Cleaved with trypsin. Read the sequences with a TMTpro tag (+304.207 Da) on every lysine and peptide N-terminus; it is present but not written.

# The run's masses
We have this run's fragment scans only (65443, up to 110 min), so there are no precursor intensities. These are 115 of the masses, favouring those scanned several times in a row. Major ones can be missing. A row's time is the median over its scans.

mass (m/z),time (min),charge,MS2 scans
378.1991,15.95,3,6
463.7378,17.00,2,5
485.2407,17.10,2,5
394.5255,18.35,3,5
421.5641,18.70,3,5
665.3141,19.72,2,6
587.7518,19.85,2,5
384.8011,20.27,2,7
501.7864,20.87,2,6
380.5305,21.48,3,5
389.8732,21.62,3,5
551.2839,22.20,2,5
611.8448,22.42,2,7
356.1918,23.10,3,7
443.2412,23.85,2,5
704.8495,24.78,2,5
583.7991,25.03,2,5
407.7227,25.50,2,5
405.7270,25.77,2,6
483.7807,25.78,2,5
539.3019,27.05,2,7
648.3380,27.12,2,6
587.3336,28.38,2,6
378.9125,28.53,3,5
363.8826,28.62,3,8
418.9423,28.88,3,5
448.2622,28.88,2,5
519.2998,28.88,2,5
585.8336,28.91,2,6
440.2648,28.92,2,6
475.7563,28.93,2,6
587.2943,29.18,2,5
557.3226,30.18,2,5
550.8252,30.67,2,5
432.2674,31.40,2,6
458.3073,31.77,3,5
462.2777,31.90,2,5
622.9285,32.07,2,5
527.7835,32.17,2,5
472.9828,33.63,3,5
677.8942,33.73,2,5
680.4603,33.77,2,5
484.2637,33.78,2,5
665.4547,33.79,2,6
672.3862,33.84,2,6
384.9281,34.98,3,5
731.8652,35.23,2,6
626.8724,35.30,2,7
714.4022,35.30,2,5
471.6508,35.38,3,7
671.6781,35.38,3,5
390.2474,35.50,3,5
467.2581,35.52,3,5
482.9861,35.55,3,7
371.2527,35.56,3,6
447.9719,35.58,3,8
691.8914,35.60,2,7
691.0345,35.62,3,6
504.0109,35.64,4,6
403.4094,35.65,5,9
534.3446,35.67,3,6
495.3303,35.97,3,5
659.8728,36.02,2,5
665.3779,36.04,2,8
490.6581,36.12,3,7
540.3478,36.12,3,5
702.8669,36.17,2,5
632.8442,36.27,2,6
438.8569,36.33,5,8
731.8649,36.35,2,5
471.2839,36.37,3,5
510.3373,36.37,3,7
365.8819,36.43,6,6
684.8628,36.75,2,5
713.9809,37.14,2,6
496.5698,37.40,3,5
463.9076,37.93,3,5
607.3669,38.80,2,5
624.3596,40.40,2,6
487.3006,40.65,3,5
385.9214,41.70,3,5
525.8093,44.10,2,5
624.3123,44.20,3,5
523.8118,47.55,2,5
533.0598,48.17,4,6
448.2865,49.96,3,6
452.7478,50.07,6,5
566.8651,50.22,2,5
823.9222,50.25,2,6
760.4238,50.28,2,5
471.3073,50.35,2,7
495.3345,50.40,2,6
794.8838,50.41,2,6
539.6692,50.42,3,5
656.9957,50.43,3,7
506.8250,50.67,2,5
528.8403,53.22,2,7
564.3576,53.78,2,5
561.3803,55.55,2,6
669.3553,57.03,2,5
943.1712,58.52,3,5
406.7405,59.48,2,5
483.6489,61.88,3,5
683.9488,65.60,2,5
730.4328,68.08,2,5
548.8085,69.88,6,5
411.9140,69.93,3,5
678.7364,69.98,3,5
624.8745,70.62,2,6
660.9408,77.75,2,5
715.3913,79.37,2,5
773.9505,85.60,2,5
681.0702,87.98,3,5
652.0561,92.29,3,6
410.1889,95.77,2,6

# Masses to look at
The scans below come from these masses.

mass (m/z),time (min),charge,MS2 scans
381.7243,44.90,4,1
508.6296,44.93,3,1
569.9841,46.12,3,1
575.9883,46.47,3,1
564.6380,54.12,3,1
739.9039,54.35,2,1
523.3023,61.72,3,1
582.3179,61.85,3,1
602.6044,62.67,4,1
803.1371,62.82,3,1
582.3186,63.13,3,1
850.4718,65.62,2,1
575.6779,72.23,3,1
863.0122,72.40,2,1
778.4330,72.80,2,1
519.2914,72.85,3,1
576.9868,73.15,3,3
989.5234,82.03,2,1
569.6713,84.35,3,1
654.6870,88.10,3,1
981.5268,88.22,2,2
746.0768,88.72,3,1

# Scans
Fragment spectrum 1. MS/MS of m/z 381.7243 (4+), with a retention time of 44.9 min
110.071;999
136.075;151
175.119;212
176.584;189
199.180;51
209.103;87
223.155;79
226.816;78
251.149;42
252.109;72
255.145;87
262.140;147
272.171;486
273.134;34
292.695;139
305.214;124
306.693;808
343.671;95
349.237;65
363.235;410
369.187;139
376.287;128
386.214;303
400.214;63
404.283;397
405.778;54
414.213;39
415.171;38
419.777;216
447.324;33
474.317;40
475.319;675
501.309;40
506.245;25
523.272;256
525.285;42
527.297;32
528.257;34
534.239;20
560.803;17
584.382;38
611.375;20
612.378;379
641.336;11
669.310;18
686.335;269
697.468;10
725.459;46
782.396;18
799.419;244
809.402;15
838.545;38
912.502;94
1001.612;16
Putative IDs: {"VAHILYHNPR": "99%"}
Peaks accounted for: 175.119 (y1+), 272.171 (y2+), 386.214 (y3+), 523.272 (y4+), 262.140 (y4++), 686.335 (y5+), 343.671 (y5++), 799.419 (y6+), 400.214 (y6++), 912.502 (y7+), 525.285 (y8++), 560.803 (y9++), 404.283 (b1+), 475.319 (b2+), 612.378 (b3+), 306.693 (b3++), 725.459 (b4+), 363.235 (b4++), 838.545 (b5+), 419.777 (b5++), 1001.612 (b6+), 501.309 (b6++), 255.145 (y2-NH3+), 369.187 (y3-NH3+), 506.245 (y4-NH3+), 669.310 (y5-NH3+), 782.396 (y6-NH3+), 376.287 (a1+), 447.324 (a2+), 584.382 (a3+), 697.468 (a4+), 209.103 (internal AH), 223.155 (internal HI-CO), 251.149 (internal HI), 252.109 (internal HN), 414.213 (internal LYH), 415.171 (internal YHN), 527.297 (internal HILY), 528.257 (internal LYHN), 110.071 (immonium H), 136.075 (immonium Y), 305.214 (tag ion)

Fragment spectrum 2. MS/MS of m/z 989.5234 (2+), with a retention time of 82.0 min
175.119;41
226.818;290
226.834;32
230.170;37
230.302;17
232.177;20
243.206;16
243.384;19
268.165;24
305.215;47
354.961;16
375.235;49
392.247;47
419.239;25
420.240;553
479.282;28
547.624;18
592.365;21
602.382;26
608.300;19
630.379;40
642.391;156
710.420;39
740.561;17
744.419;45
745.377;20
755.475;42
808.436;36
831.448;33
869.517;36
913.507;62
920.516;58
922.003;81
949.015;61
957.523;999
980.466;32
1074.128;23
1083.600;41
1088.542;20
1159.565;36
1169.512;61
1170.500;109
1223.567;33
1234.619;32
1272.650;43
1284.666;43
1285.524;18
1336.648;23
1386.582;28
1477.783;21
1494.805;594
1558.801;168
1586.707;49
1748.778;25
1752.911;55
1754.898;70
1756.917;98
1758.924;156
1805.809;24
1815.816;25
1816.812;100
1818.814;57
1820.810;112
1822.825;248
Putative IDs: {"DPLNSM(+15.99)MNIPAVLSR": "55%", "DPLNSMM(+15.99)NIPAVLSR": "40%"}
The site of the modification is ambiguous.
Peaks accounted for (first sequence): 175.119 (y1+), 375.235 (y3+), 642.391 (y6+), 755.475 (y7+), 869.517 (y8+), 1234.619 (y11+), 1558.801 (y14+), 420.240 (b1+), 630.379 (b3+), 744.419 (b4+), 831.448 (b5+), 1223.567 (b8+), 1336.648 (b9+), 1083.600 (y10-CH4SO+), 1284.666 (y12-CH4SO+), 1494.805 (y14-CH4SO+), 1159.565 (b8-CH4SO+), 1272.650 (b9-CH4SO+), 392.247 (a1+), 602.382 (a3+), 957.523 (parent-CH4SO++), 268.165 (internal PAV), 305.215 (tag ion)

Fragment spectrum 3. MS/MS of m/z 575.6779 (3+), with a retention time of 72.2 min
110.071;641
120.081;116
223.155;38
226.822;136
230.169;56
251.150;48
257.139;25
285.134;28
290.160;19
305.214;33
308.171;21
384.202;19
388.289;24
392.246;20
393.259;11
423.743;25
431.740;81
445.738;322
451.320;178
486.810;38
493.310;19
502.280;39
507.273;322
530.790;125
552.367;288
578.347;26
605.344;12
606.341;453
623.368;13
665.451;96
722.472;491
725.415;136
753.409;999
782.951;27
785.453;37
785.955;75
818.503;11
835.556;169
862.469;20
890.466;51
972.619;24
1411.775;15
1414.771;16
Putative IDs: {"SDVFHLGLTK": "99%"}
Peaks accounted for: 451.320 (y1+), 552.367 (y2+), 665.451 (y3+), 722.472 (y4+), 835.556 (y5+), 972.619 (y6+), 486.810 (y6++), 392.246 (b1+), 507.273 (b2+), 606.341 (b3+), 753.409 (b4+), 890.466 (b5+), 445.738 (b5++), 502.280 (b6++), 530.790 (b7++), 578.347 (a3+), 725.415 (a4+), 862.469 (a5+), 223.155 (internal HL-CO), 251.150 (internal HL), 257.139 (internal FH-CO), 285.134 (internal FH), 308.171 (internal HLG), 384.202 (internal VFH), 110.071 (immonium H), 120.081 (immonium F), 305.214 (tag ion)

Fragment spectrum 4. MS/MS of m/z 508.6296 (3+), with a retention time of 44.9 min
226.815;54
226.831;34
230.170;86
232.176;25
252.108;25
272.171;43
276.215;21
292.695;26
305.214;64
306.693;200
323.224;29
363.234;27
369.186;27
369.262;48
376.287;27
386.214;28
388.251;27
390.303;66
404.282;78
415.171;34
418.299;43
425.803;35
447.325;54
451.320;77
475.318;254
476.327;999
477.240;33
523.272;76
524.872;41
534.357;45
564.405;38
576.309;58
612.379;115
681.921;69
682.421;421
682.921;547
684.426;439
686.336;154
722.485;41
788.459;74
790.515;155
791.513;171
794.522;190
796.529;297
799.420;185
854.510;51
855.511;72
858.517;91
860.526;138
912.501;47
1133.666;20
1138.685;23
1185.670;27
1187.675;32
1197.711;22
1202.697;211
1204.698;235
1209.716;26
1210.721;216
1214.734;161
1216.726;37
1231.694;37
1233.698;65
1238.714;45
The same neutral mass as scan 1, at another charge and at about the same time. The peaks in common include that scan's b3++, b4++, y2+, y3+, y4+, y5+, y6+ and y7+.
Putative IDs: {"VAHILYHNPR": "99%"}
Peaks accounted for: 272.171 (y2+), 386.214 (y3+), 523.272 (y4+), 686.336 (y5+), 799.420 (y6+), 912.501 (y7+), 404.282 (b1+), 475.318 (b2+), 612.379 (b3+), 306.693 (b3++), 363.234 (b4++), 369.186 (y3-NH3+), 376.287 (a1+), 447.325 (a2+), 305.214 (tag ion)

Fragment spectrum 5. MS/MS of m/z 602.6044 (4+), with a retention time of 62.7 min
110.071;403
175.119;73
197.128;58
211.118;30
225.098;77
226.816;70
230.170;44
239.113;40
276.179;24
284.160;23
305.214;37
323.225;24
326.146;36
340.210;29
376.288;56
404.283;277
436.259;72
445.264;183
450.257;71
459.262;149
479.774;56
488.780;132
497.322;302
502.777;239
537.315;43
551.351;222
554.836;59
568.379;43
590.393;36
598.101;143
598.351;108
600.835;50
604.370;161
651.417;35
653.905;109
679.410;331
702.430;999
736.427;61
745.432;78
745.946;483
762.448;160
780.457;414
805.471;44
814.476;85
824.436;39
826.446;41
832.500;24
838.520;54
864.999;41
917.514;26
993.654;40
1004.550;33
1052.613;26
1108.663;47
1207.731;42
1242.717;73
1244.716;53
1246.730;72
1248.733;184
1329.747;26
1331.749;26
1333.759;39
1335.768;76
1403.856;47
Putative IDs: {"VFQTHSPVVDSISVKR": "99%"}
Peaks accounted for: 175.119 (y1+), 497.322 (y6++), 1108.663 (y7+), 554.836 (y7++), 1207.731 (y8+), 604.370 (y8++), 653.905 (y9++), 1403.856 (y10+), 702.430 (y10++), 745.946 (y11++), 814.476 (y12++), 864.999 (y13++), 404.283 (b1+), 551.351 (b2+), 679.410 (b3+), 780.457 (b4+), 917.514 (b5+), 459.262 (b5++), 1004.550 (b6+), 502.777 (b6++), 600.835 (b8++), 590.393 (y2-NH3+), 805.471 (y12-H2O++), 762.448 (b4-H2O+), 450.257 (b5-H2O++), 376.288 (a1+), 651.417 (a3+), 598.101 (parent-H2O++++), 598.351 (parent-NH3++++), 197.128 (internal PV), 211.118 (internal TH-CO), 225.098 (internal HS), 239.113 (internal TH), 284.160 (internal SPV), 326.146 (internal THS), 110.071 (immonium H), 305.214 (tag ion)

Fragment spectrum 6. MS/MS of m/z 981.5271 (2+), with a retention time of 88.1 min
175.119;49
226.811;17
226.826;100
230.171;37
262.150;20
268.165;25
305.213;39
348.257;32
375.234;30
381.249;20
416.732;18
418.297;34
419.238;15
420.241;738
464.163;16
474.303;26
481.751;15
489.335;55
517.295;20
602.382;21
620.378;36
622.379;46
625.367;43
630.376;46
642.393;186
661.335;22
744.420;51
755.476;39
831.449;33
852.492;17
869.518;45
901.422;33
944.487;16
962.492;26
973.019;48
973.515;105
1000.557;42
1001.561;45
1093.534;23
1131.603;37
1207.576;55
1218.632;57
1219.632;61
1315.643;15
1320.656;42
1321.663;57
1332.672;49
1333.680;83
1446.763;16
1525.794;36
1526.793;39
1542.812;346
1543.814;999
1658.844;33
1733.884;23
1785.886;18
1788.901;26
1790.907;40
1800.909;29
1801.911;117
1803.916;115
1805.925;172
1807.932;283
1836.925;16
Putative IDs: {"DPLNSMMNIPAVLSR": "99%"}
Peaks accounted for: 175.119 (y1+), 262.150 (y2+), 375.234 (y3+), 474.303 (y4+), 642.393 (y6+), 755.476 (y7+), 869.518 (y8+), 1000.557 (y9+), 1131.603 (y10+), 1218.632 (y11+), 1332.672 (y12+), 1542.812 (y14+), 420.241 (b1+), 517.295 (b2+), 630.376 (b3+), 744.420 (b4+), 831.449 (b5+), 962.492 (b6+), 1093.534 (b7+), 1207.576 (b8+), 1320.656 (b9+), 625.367 (y6-NH3+), 852.492 (y8-NH3+), 1315.643 (y12-NH3+), 1525.794 (y14-NH3+), 944.487 (b6-H2O+), 602.382 (a3+), 973.019 (parent-NH3++), 268.165 (internal PAV), 381.249 (internal IPAV), 464.163 (internal NSMM), 305.213 (tag ion), 973.515 (parent-NH3++ iso1), 1001.561 (y9+ iso1), 1219.632 (y11+ iso1), 1321.663 (b9+ iso1), 1526.793 (y14-NH3+ iso1)

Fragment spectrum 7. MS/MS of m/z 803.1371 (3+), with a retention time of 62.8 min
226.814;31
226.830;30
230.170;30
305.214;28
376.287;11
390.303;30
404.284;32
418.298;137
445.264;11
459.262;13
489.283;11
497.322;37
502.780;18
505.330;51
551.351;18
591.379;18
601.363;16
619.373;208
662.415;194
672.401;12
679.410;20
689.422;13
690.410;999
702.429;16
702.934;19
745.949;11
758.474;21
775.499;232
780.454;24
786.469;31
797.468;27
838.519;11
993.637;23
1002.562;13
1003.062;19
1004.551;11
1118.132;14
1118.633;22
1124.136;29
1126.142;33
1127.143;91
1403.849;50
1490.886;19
Same neutral mass as scan 5, at another charge and at about the same time. Recurring here: scan 5's b4+, b5++, b6+, b6++, y6++, y10+, y10++ and y11++.
Putative IDs: {"VFQTHSPVVDSISVKR": "90%"}
Peaks accounted for: 993.637 (y6+), 497.322 (y6++), 1403.849 (y10+), 702.429 (y10++), 1490.886 (y11+), 745.949 (y11++), 1002.562 (y15++), 404.284 (b1+), 551.351 (b2+), 679.410 (b3+), 780.454 (b4+), 459.262 (b5++), 1004.551 (b6+), 502.780 (b6++), 376.287 (a1+), 797.468 (parent-NH3+++), 305.214 (tag ion), 702.934 (y10++ iso1), 1003.062 (y15++ iso1)

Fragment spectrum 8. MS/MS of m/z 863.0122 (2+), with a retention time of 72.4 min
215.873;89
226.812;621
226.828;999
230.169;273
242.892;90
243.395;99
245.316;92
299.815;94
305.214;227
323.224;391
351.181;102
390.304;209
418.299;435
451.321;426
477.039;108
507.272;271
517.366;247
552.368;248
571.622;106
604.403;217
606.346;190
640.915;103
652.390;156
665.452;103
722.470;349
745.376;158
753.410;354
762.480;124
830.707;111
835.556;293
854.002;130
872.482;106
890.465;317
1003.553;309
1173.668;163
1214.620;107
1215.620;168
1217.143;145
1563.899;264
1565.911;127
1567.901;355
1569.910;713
Same neutral mass as scan 3, at another charge and at about the same time. The peaks in common include that scan's b3+, b4+, b5+, y1+, y2+, y3+, y4+ and y5+.
Putative IDs: {"SDVFHLGLTK": "99%"}
Peaks accounted for: 451.321 (y1+), 552.368 (y2+), 665.452 (y3+), 722.470 (y4+), 835.556 (y5+), 507.272 (b2+), 606.346 (b3+), 753.410 (b4+), 890.465 (b5+), 1003.553 (b6+), 1173.668 (b8+), 854.002 (parent-H2O++), 305.214 (tag ion)

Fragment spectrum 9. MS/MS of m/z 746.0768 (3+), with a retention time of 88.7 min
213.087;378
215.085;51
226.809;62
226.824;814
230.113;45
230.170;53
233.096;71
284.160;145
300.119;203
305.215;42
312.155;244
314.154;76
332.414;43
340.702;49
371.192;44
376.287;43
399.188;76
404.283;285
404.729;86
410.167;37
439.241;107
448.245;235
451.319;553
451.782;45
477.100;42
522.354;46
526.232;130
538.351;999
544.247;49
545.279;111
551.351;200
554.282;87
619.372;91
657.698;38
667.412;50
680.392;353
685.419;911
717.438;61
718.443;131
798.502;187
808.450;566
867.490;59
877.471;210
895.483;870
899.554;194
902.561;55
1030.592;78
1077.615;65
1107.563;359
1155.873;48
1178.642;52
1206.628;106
Putative IDs: {"VFEQSPDVMTLFSK": "99%"}
Peaks accounted for: 451.319 (y1+), 538.351 (y2+), 685.419 (y3+), 798.502 (y4+), 899.554 (y5+), 1030.592 (y6+), 404.283 (b1+), 551.351 (b2+), 680.392 (b3+), 808.450 (b4+), 895.483 (b5+), 1107.563 (b7+), 1206.628 (b8+), 667.412 (y3-H2O+), 877.471 (b5-H2O+), 376.287 (a1+), 867.490 (a5+), 1178.642 (a8+), 213.087 (internal PD), 215.085 (internal MT-H2O), 233.096 (internal MT), 300.119 (internal SPD), 312.155 (internal PDV), 399.188 (internal SPDV), 305.215 (tag ion)

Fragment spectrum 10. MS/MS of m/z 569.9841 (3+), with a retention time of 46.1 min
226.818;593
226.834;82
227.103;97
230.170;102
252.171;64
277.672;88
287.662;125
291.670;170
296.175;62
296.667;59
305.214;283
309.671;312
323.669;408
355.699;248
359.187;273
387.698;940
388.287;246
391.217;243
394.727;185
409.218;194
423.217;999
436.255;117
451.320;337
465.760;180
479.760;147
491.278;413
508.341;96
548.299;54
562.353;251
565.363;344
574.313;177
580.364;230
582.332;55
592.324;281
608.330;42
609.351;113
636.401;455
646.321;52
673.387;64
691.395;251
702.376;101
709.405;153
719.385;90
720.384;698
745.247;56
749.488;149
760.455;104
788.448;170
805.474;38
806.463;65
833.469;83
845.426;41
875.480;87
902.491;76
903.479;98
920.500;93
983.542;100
Putative IDs: unassigned

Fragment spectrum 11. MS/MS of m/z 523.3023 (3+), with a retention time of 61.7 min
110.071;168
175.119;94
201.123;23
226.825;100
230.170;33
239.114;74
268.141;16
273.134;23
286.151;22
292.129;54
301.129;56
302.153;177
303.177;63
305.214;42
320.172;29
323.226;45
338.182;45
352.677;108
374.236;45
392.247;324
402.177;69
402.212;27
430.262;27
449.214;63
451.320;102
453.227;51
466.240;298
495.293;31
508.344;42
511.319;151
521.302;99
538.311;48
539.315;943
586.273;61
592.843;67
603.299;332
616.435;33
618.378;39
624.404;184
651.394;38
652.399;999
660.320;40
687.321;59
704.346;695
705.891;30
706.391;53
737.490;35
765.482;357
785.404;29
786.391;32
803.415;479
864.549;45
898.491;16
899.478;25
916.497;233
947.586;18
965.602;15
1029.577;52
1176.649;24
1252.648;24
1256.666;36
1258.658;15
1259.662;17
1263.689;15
Putative IDs: {"SFIIVTHYQR": "99%"}
Peaks accounted for: 175.119 (y1+), 303.177 (y2+), 466.240 (y3+), 603.299 (y4+), 302.153 (y4++), 704.346 (y5+), 352.677 (y5++), 803.415 (y6+), 402.212 (y6++), 916.497 (y7+), 1029.577 (y8+), 1176.649 (y9+), 392.247 (b1+), 539.315 (b2+), 652.399 (b3+), 765.482 (b4+), 864.549 (b5+), 965.602 (b6+), 286.151 (y2-NH3+), 449.214 (y3-NH3+), 586.273 (y4-NH3+), 687.321 (y5-NH3+), 785.404 (y6-H2O+), 786.391 (y6-NH3+), 898.491 (y7-H2O+), 899.478 (y7-NH3+), 521.302 (b2-H2O+), 947.586 (b6-H2O+), 511.319 (a2+), 624.404 (a3+), 737.490 (a4+), 201.123 (internal VT), 239.114 (internal TH), 273.134 (internal HY-CO), 292.129 (internal YQ), 301.129 (internal HY), 320.172 (internal VTH-H2O), 338.182 (internal VTH), 402.177 (internal THY), 110.071 (immonium H), 305.214 (tag ion)

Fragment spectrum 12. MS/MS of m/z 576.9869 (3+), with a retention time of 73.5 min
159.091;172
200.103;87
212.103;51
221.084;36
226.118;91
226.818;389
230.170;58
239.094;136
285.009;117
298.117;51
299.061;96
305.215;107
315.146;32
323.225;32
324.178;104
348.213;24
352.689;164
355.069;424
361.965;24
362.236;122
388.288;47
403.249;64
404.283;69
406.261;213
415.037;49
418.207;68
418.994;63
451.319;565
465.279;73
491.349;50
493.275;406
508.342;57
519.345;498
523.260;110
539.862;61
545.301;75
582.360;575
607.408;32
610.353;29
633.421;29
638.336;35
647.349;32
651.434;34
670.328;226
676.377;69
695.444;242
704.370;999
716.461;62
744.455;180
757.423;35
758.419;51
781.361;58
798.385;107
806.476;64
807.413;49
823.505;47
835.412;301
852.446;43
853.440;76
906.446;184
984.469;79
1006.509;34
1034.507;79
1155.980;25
Putative IDs: {"GMPGGMAQLMK": "99%"}
Peaks accounted for: 451.319 (y1+), 582.360 (y2+), 695.444 (y3+), 823.505 (y4+), 362.236 (b1+), 493.275 (b2+), 647.349 (b4+), 704.370 (b5+), 835.412 (b6+), 906.446 (b7+), 1034.507 (b8+), 806.476 (y4-NH3+), 465.279 (a2+), 676.377 (a5+), 807.413 (a6+), 1006.509 (a8+), 200.103 (internal AQ), 212.103 (internal PGG), 305.215 (tag ion)

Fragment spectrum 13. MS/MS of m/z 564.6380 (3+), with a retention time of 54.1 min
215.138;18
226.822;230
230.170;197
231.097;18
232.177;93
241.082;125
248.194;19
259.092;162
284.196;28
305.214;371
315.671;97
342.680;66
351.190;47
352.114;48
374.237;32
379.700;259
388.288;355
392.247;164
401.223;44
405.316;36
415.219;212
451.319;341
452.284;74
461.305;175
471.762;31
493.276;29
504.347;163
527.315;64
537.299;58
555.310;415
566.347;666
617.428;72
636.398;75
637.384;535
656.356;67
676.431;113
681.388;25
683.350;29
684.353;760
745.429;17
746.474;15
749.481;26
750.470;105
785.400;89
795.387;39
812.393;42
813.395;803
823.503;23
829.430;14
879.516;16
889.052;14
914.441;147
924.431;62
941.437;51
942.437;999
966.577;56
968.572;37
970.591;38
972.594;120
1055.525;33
Putative IDs: {"SYEEELAKD": "99%"}
Peaks accounted for: 566.347 (y2+), 637.384 (y3+), 750.470 (y4+), 879.516 (y5+), 392.247 (b1+), 555.310 (b2+), 684.353 (b3+), 813.395 (b4+), 942.437 (b5+), 1055.525 (b6+), 537.299 (b2-H2O+), 795.387 (b4-H2O+), 924.431 (b5-H2O+), 527.315 (a2+), 656.356 (a3+), 785.400 (a4+), 914.441 (a5+), 231.097 (internal EE-CO), 241.082 (internal EE-H2O), 259.092 (internal EE), 504.347 (internal AK), 617.428 (internal LAK), 746.474 (internal ELAK), 305.214 (tag ion)

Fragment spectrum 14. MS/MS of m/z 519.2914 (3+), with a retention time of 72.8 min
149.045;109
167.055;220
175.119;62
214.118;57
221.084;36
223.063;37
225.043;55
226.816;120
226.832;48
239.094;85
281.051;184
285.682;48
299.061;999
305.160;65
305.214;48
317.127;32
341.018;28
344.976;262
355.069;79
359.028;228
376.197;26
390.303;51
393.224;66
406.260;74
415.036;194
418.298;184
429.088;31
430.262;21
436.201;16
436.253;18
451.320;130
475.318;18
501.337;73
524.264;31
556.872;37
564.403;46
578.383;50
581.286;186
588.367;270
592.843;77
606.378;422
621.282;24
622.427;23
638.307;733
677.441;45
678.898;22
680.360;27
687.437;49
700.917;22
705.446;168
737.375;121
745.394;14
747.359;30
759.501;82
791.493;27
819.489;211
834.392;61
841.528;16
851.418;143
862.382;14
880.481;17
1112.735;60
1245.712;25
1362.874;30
Putative IDs: {"ITSVNVGGMAFR": "99%"}
Peaks accounted for: 175.119 (y1+), 393.224 (y3+), 524.264 (y4+), 581.286 (y5+), 638.307 (y6+), 737.375 (y7+), 851.418 (y8+), 418.298 (b1+), 606.378 (b3+), 705.446 (b4+), 819.489 (b5+), 305.160 (y2-NH3+), 376.197 (y3-NH3+), 621.282 (y6-NH3+), 834.392 (y8-NH3+), 501.337 (b2-H2O+), 588.367 (b3-H2O+), 687.437 (b4-H2O+), 390.303 (a1+), 578.383 (a3+), 791.493 (a5+), 214.118 (internal VN), 317.127 (internal GGMA), 305.214 (tag ion)

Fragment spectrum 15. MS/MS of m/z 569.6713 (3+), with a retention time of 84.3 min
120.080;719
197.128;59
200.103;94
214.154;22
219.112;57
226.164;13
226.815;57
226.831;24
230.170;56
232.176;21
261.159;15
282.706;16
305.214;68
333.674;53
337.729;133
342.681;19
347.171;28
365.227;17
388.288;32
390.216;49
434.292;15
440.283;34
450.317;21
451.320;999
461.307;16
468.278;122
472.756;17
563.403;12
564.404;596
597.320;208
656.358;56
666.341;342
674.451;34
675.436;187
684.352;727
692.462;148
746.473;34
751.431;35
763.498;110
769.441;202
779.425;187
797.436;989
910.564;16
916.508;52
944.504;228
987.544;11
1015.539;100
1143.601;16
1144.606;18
Putative IDs: {"YESLFAQLK": "99%"}
Peaks accounted for: 451.320 (y1+), 226.164 (y1++), 564.404 (y2+), 282.706 (y2++), 692.462 (y3+), 763.498 (y4+), 910.564 (y5+), 468.278 (b1+), 597.320 (b2+), 684.352 (b3+), 797.436 (b4+), 944.504 (b5+), 1015.539 (b6+), 1143.601 (b7+), 434.292 (y1-NH3+), 674.451 (y3-H2O+), 675.436 (y3-NH3+), 746.473 (y4-NH3+), 666.341 (b3-H2O+), 779.425 (b4-H2O+), 440.283 (a1+), 656.358 (a3+), 769.441 (a4+), 916.508 (a5+), 987.544 (a6+), 200.103 (internal AQ), 219.112 (internal FA), 261.159 (internal LF), 347.171 (internal FAQ), 120.080 (immonium F), 305.214 (tag ion), 1144.606 (b7+ iso1)

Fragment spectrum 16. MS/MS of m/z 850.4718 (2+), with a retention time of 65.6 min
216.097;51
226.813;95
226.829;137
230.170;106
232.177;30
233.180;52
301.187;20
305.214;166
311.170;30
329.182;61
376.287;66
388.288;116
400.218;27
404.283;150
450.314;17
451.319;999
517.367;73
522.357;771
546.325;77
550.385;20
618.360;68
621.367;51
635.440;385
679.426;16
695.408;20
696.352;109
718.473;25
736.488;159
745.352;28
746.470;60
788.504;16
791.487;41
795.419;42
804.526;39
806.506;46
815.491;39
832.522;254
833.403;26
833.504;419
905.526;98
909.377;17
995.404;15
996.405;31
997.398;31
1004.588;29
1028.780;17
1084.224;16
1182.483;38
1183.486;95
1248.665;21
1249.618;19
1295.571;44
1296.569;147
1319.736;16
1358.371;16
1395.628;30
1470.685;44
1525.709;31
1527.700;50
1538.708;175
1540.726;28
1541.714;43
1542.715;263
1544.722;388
Putative IDs: {"FEDVPEEVK": "98%"}
Peaks accounted for: 451.319 (y1+), 550.385 (y2+), 679.426 (y3+), 905.526 (y5+), 1004.588 (y6+), 1248.665 (y8+), 696.352 (b3+), 795.419 (b4+), 1249.618 (b8+), 305.214 (tag ion)

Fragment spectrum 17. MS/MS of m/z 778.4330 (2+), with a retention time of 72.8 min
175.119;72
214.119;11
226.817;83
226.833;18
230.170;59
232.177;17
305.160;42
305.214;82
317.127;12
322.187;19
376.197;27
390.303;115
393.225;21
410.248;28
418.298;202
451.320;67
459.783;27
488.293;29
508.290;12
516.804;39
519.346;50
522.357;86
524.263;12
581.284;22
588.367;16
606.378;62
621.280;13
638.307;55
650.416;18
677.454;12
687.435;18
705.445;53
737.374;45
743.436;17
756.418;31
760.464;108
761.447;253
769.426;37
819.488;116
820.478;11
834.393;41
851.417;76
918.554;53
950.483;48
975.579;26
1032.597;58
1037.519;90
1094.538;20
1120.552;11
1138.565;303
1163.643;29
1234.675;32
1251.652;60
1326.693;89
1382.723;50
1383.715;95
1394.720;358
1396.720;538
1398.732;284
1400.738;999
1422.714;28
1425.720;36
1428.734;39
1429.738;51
Same neutral mass as scan 14, at another charge and at about the same time. Shared peaks include scan 14's b5+, y1+, y3+, y4+, y5+, y6+, y7+ and y8+.
Putative IDs: {"ITSVNVGGMAFR": "99%"}
Peaks accounted for: 175.119 (y1+), 322.187 (y2+), 393.225 (y3+), 524.263 (y4+), 581.284 (y5+), 638.307 (y6+), 737.374 (y7+), 851.417 (y8+), 950.483 (y9+), 1037.519 (y10+), 1138.565 (y11+), 418.298 (b1+), 519.346 (b2+), 606.378 (b3+), 705.445 (b4+), 819.488 (b5+), 918.554 (b6+), 975.579 (b7+), 1032.597 (b8+), 1163.643 (b9+), 1234.675 (b10+), 305.160 (y2-NH3+), 376.197 (y3-NH3+), 621.280 (y6-NH3+), 834.393 (y8-NH3+), 1120.552 (y11-H2O+), 588.367 (b3-H2O+), 687.435 (b4-H2O+), 390.303 (a1+), 677.454 (a4+), 769.426 (parent-H2O++), 214.119 (internal VGG), 317.127 (internal GGMA), 305.214 (tag ion)

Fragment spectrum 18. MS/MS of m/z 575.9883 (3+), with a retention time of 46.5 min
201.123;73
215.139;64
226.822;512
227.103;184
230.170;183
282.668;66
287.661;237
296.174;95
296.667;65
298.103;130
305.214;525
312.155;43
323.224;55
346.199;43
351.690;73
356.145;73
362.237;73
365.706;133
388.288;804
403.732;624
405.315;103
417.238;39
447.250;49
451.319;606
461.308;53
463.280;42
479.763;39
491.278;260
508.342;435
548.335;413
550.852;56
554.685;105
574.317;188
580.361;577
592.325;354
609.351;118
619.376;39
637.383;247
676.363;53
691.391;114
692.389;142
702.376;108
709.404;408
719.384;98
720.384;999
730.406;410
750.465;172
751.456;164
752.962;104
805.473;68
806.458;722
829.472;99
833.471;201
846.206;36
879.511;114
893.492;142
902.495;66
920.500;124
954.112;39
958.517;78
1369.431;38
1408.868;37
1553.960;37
Putative IDs: {"GETQLSPEEK": "99%"}
Peaks accounted for: 451.319 (y1+), 580.361 (y2+), 709.404 (y3+), 806.458 (y4+), 403.732 (y4++), 893.492 (y5+), 447.250 (y5++), 362.237 (b1+), 491.278 (b2+), 592.325 (b3+), 720.384 (b4+), 833.471 (b5+), 920.500 (b6+), 691.391 (y3-H2O+), 346.199 (y3-H2O++), 574.317 (b3-H2O+), 702.376 (b4-H2O+), 902.495 (b6-H2O+), 463.280 (a2+), 692.389 (a4+), 805.473 (a5+), 201.123 (internal LS), 227.103 (internal PE), 356.145 (internal PEE), 305.214 (tag ion)

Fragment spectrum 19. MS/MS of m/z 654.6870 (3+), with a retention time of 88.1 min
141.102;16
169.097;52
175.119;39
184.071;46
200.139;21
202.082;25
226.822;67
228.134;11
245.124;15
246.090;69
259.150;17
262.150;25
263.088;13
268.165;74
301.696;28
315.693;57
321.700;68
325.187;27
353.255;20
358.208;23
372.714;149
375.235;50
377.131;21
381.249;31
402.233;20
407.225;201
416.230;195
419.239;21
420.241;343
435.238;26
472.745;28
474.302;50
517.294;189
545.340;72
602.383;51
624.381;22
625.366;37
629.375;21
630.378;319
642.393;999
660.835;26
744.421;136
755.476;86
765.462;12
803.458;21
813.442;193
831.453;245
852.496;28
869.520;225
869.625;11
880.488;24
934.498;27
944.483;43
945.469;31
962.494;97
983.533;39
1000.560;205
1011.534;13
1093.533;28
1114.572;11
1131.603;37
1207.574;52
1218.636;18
Same neutral mass as scan 6, in a different charge state and at about the same time. Shared peaks include scan 6's y3+, y4+, y6+, y7+, y8+, y9+, y10+ and y11+.
Putative IDs: {"DPLNSMMNIPAVLSR": "99%"}
Peaks accounted for: 175.119 (y1+), 262.150 (y2+), 375.235 (y3+), 474.302 (y4+), 545.340 (y5+), 642.393 (y6+), 321.700 (y6++), 755.476 (y7+), 869.520 (y8+), 1000.560 (y9+), 1131.603 (y10+), 1218.636 (y11+), 420.241 (b1+), 517.294 (b2+), 630.378 (b3+), 744.421 (b4+), 831.453 (b5+), 962.494 (b6+), 1093.533 (b7+), 1207.574 (b8+), 245.124 (y2-NH3+), 358.208 (y3-NH3+), 624.381 (y6-H2O+), 625.366 (y6-NH3+), 852.496 (y8-NH3+), 983.533 (y9-NH3+), 1114.572 (y10-NH3+), 813.442 (b5-H2O+), 944.483 (b6-H2O+), 945.469 (b6-NH3+), 602.383 (a3+), 803.458 (a5+), 934.498 (a6+), 141.102 (internal PA-CO), 169.097 (internal PA), 184.071 (internal NS-H2O), 200.139 (internal LN-CO), 202.082 (internal NS), 228.134 (internal LN), 246.090 (internal MN), 263.088 (internal MM), 268.165 (internal PAV), 325.187 (internal PLN), 377.131 (internal MMN), 381.249 (internal IPAV)

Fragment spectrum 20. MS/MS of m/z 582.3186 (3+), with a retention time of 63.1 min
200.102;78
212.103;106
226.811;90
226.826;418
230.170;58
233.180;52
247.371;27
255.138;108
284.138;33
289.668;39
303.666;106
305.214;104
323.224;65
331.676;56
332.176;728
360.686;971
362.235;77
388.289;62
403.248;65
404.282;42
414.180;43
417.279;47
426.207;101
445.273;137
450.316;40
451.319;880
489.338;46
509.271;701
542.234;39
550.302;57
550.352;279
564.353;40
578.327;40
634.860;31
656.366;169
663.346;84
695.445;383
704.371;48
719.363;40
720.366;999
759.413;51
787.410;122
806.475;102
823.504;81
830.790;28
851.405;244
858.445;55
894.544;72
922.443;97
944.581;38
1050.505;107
Compared with scan 12, the neutral mass is about 16.00 Da heavier. Shared peaks include scan 12's b1+, y1+, y3+ and y4+. Shifted by that mass: scan 12's b2+ to 509.271, b4+ to 663.346, b5+ to 720.366, b6+ to 851.405, b7+ to 922.443.
Putative IDs: {"GM(+15.99)PGGMAQLMK": "99%"}
Peaks accounted for: 451.319 (y1+), 695.445 (y3+), 823.504 (y4+), 894.544 (y5+), 362.235 (b1+), 509.271 (b2+), 663.346 (b4+), 720.366 (b5+), 851.405 (b6+), 922.443 (b7+), 1050.505 (b8+), 564.353 (y2-H2O+), 806.475 (y4-NH3+), 445.273 (b2-CH4SO+), 656.366 (b5-CH4SO+), 787.410 (b6-CH4SO+), 858.445 (b7-CH4SO+), 578.327 (a3+), 200.102 (internal AQ), 212.103 (internal PGG), 414.180 (internal PGGMA), 305.214 (tag ion)

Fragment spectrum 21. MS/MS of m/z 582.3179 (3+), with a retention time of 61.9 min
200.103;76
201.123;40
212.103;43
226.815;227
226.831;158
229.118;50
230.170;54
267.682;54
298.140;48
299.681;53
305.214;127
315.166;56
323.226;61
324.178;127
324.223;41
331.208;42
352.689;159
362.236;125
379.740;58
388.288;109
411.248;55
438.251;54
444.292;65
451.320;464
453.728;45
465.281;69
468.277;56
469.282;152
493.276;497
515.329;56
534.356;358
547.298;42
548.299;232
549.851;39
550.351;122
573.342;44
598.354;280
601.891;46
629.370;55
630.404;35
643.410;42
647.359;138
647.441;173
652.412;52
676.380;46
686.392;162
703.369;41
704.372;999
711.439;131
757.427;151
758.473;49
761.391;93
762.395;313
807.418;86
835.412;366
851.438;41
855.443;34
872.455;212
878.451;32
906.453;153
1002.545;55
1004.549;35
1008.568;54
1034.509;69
Compared with scan 12, this peptide measures about 15.99 Da heavier. Recurring here: scan 12's b1+, b2+, b5+, b6+, b7+, b8+ and y1+. Moved by the same mass: scan 12's y2+ to 598.354, y3+ to 711.439.
Putative IDs: {"GMPGGMAQLM(+15.99)K": "99%"}
Peaks accounted for: 451.320 (y1+), 598.354 (y2+), 299.681 (y2++), 711.439 (y3+), 362.236 (b1+), 493.276 (b2+), 704.372 (b5+), 835.412 (b6+), 906.453 (b7+), 1034.509 (b8+), 534.356 (y2-CH4SO+), 267.682 (y2-CH4SO++), 647.441 (y3-CH4SO+), 465.281 (a2+), 676.380 (a5+), 807.418 (a6+), 878.451 (a7+), 200.103 (internal AQ), 212.103 (internal PGG), 305.214 (tag ion)
Probably co-isolated: DAGVDIDAGNALVGR [z=3] - 331.208 (y3+), 444.292 (y4+), 515.329 (y5+), 548.299 (b3+), 629.370 (y6+), 686.392 (y7+), 757.427 (y8+), 762.395 (b5+), 872.455 (y9+)

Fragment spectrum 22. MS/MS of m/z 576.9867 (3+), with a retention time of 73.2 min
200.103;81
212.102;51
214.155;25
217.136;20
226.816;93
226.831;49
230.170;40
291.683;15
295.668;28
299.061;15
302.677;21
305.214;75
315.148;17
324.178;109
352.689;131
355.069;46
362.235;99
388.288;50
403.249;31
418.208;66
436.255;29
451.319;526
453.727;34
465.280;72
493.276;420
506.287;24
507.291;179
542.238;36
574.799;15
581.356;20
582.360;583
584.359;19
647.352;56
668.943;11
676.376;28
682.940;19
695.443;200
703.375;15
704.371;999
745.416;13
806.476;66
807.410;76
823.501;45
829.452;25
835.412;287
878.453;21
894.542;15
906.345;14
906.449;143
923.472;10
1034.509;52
Same precursor as scan 12 and at about the same time. Shared peaks include scan 12's b5+, b6+, b7+, b8+, y1+, y2+, y3+ and y4+.
Putative IDs: {"GMPGGMAQLMK": "99%"}
Peaks accounted for: 451.319 (y1+), 582.360 (y2+), 291.683 (y2++), 695.443 (y3+), 823.501 (y4+), 894.542 (y5+), 362.235 (b1+), 493.276 (b2+), 647.352 (b4+), 704.371 (b5+), 835.412 (b6+), 906.449 (b7+), 1034.509 (b8+), 806.476 (y4-NH3+), 465.280 (a2+), 676.376 (a5+), 878.453 (a7+), 200.103 (internal AQ), 212.102 (internal PGG), 542.238 (internal PGGMAQ), 305.214 (tag ion)

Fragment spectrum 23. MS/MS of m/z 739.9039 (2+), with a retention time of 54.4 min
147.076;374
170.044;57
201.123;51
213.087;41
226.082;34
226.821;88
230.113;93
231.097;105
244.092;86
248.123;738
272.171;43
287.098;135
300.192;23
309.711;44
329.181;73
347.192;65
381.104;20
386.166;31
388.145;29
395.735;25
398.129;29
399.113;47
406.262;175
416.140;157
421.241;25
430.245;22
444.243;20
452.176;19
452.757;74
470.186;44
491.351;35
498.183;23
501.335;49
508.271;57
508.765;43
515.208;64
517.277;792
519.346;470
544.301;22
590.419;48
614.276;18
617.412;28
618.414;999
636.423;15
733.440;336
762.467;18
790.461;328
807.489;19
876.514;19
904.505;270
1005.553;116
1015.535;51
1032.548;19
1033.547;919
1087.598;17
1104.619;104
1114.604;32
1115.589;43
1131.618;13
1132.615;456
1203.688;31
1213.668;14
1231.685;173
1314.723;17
Putative IDs: {"TIVNGNEVVTE": "60%"}
Peaks accounted for: 406.262 (b1+), 519.346 (b2+), 618.414 (b3+), 231.097 (y2-H2O+), 501.335 (b2-H2O+), 1015.535 (b7-NH3+), 1114.604 (b8-NH3+), 1213.668 (b9-NH3+), 1314.723 (b10-NH3+), 491.351 (a2+), 590.419 (a3+), 300.192 (internal VVT)

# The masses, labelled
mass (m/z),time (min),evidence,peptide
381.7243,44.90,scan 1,VAHILYHNPR
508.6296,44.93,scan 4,VAHILYHNPR
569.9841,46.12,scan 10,unlabelled
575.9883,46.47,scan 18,GETQLSPEEK
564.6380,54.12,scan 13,SYEEELAKD
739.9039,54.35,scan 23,TIVNGNEVVTE (uncertain)
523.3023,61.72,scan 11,SFIIVTHYQR
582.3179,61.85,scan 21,GMPGGMAQLM(+15.99)K
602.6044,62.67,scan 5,VFQTHSPVVDSISVKR
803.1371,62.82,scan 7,VFQTHSPVVDSISVKR
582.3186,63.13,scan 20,GM(+15.99)PGGMAQLMK
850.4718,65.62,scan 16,FEDVPEEVK
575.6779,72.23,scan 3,SDVFHLGLTK
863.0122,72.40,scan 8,SDVFHLGLTK
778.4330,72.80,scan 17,ITSVNVGGMAFR
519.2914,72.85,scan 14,ITSVNVGGMAFR
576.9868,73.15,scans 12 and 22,GMPGGMAQLMK
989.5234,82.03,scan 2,DPLNSM(+15.99)MNIPAVLSR (site uncertain)
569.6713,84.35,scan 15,YESLFAQLK
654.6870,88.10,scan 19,DPLNSMMNIPAVLSR
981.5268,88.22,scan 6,DPLNSMMNIPAVLSR
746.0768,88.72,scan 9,VFEQSPDVMTLFSK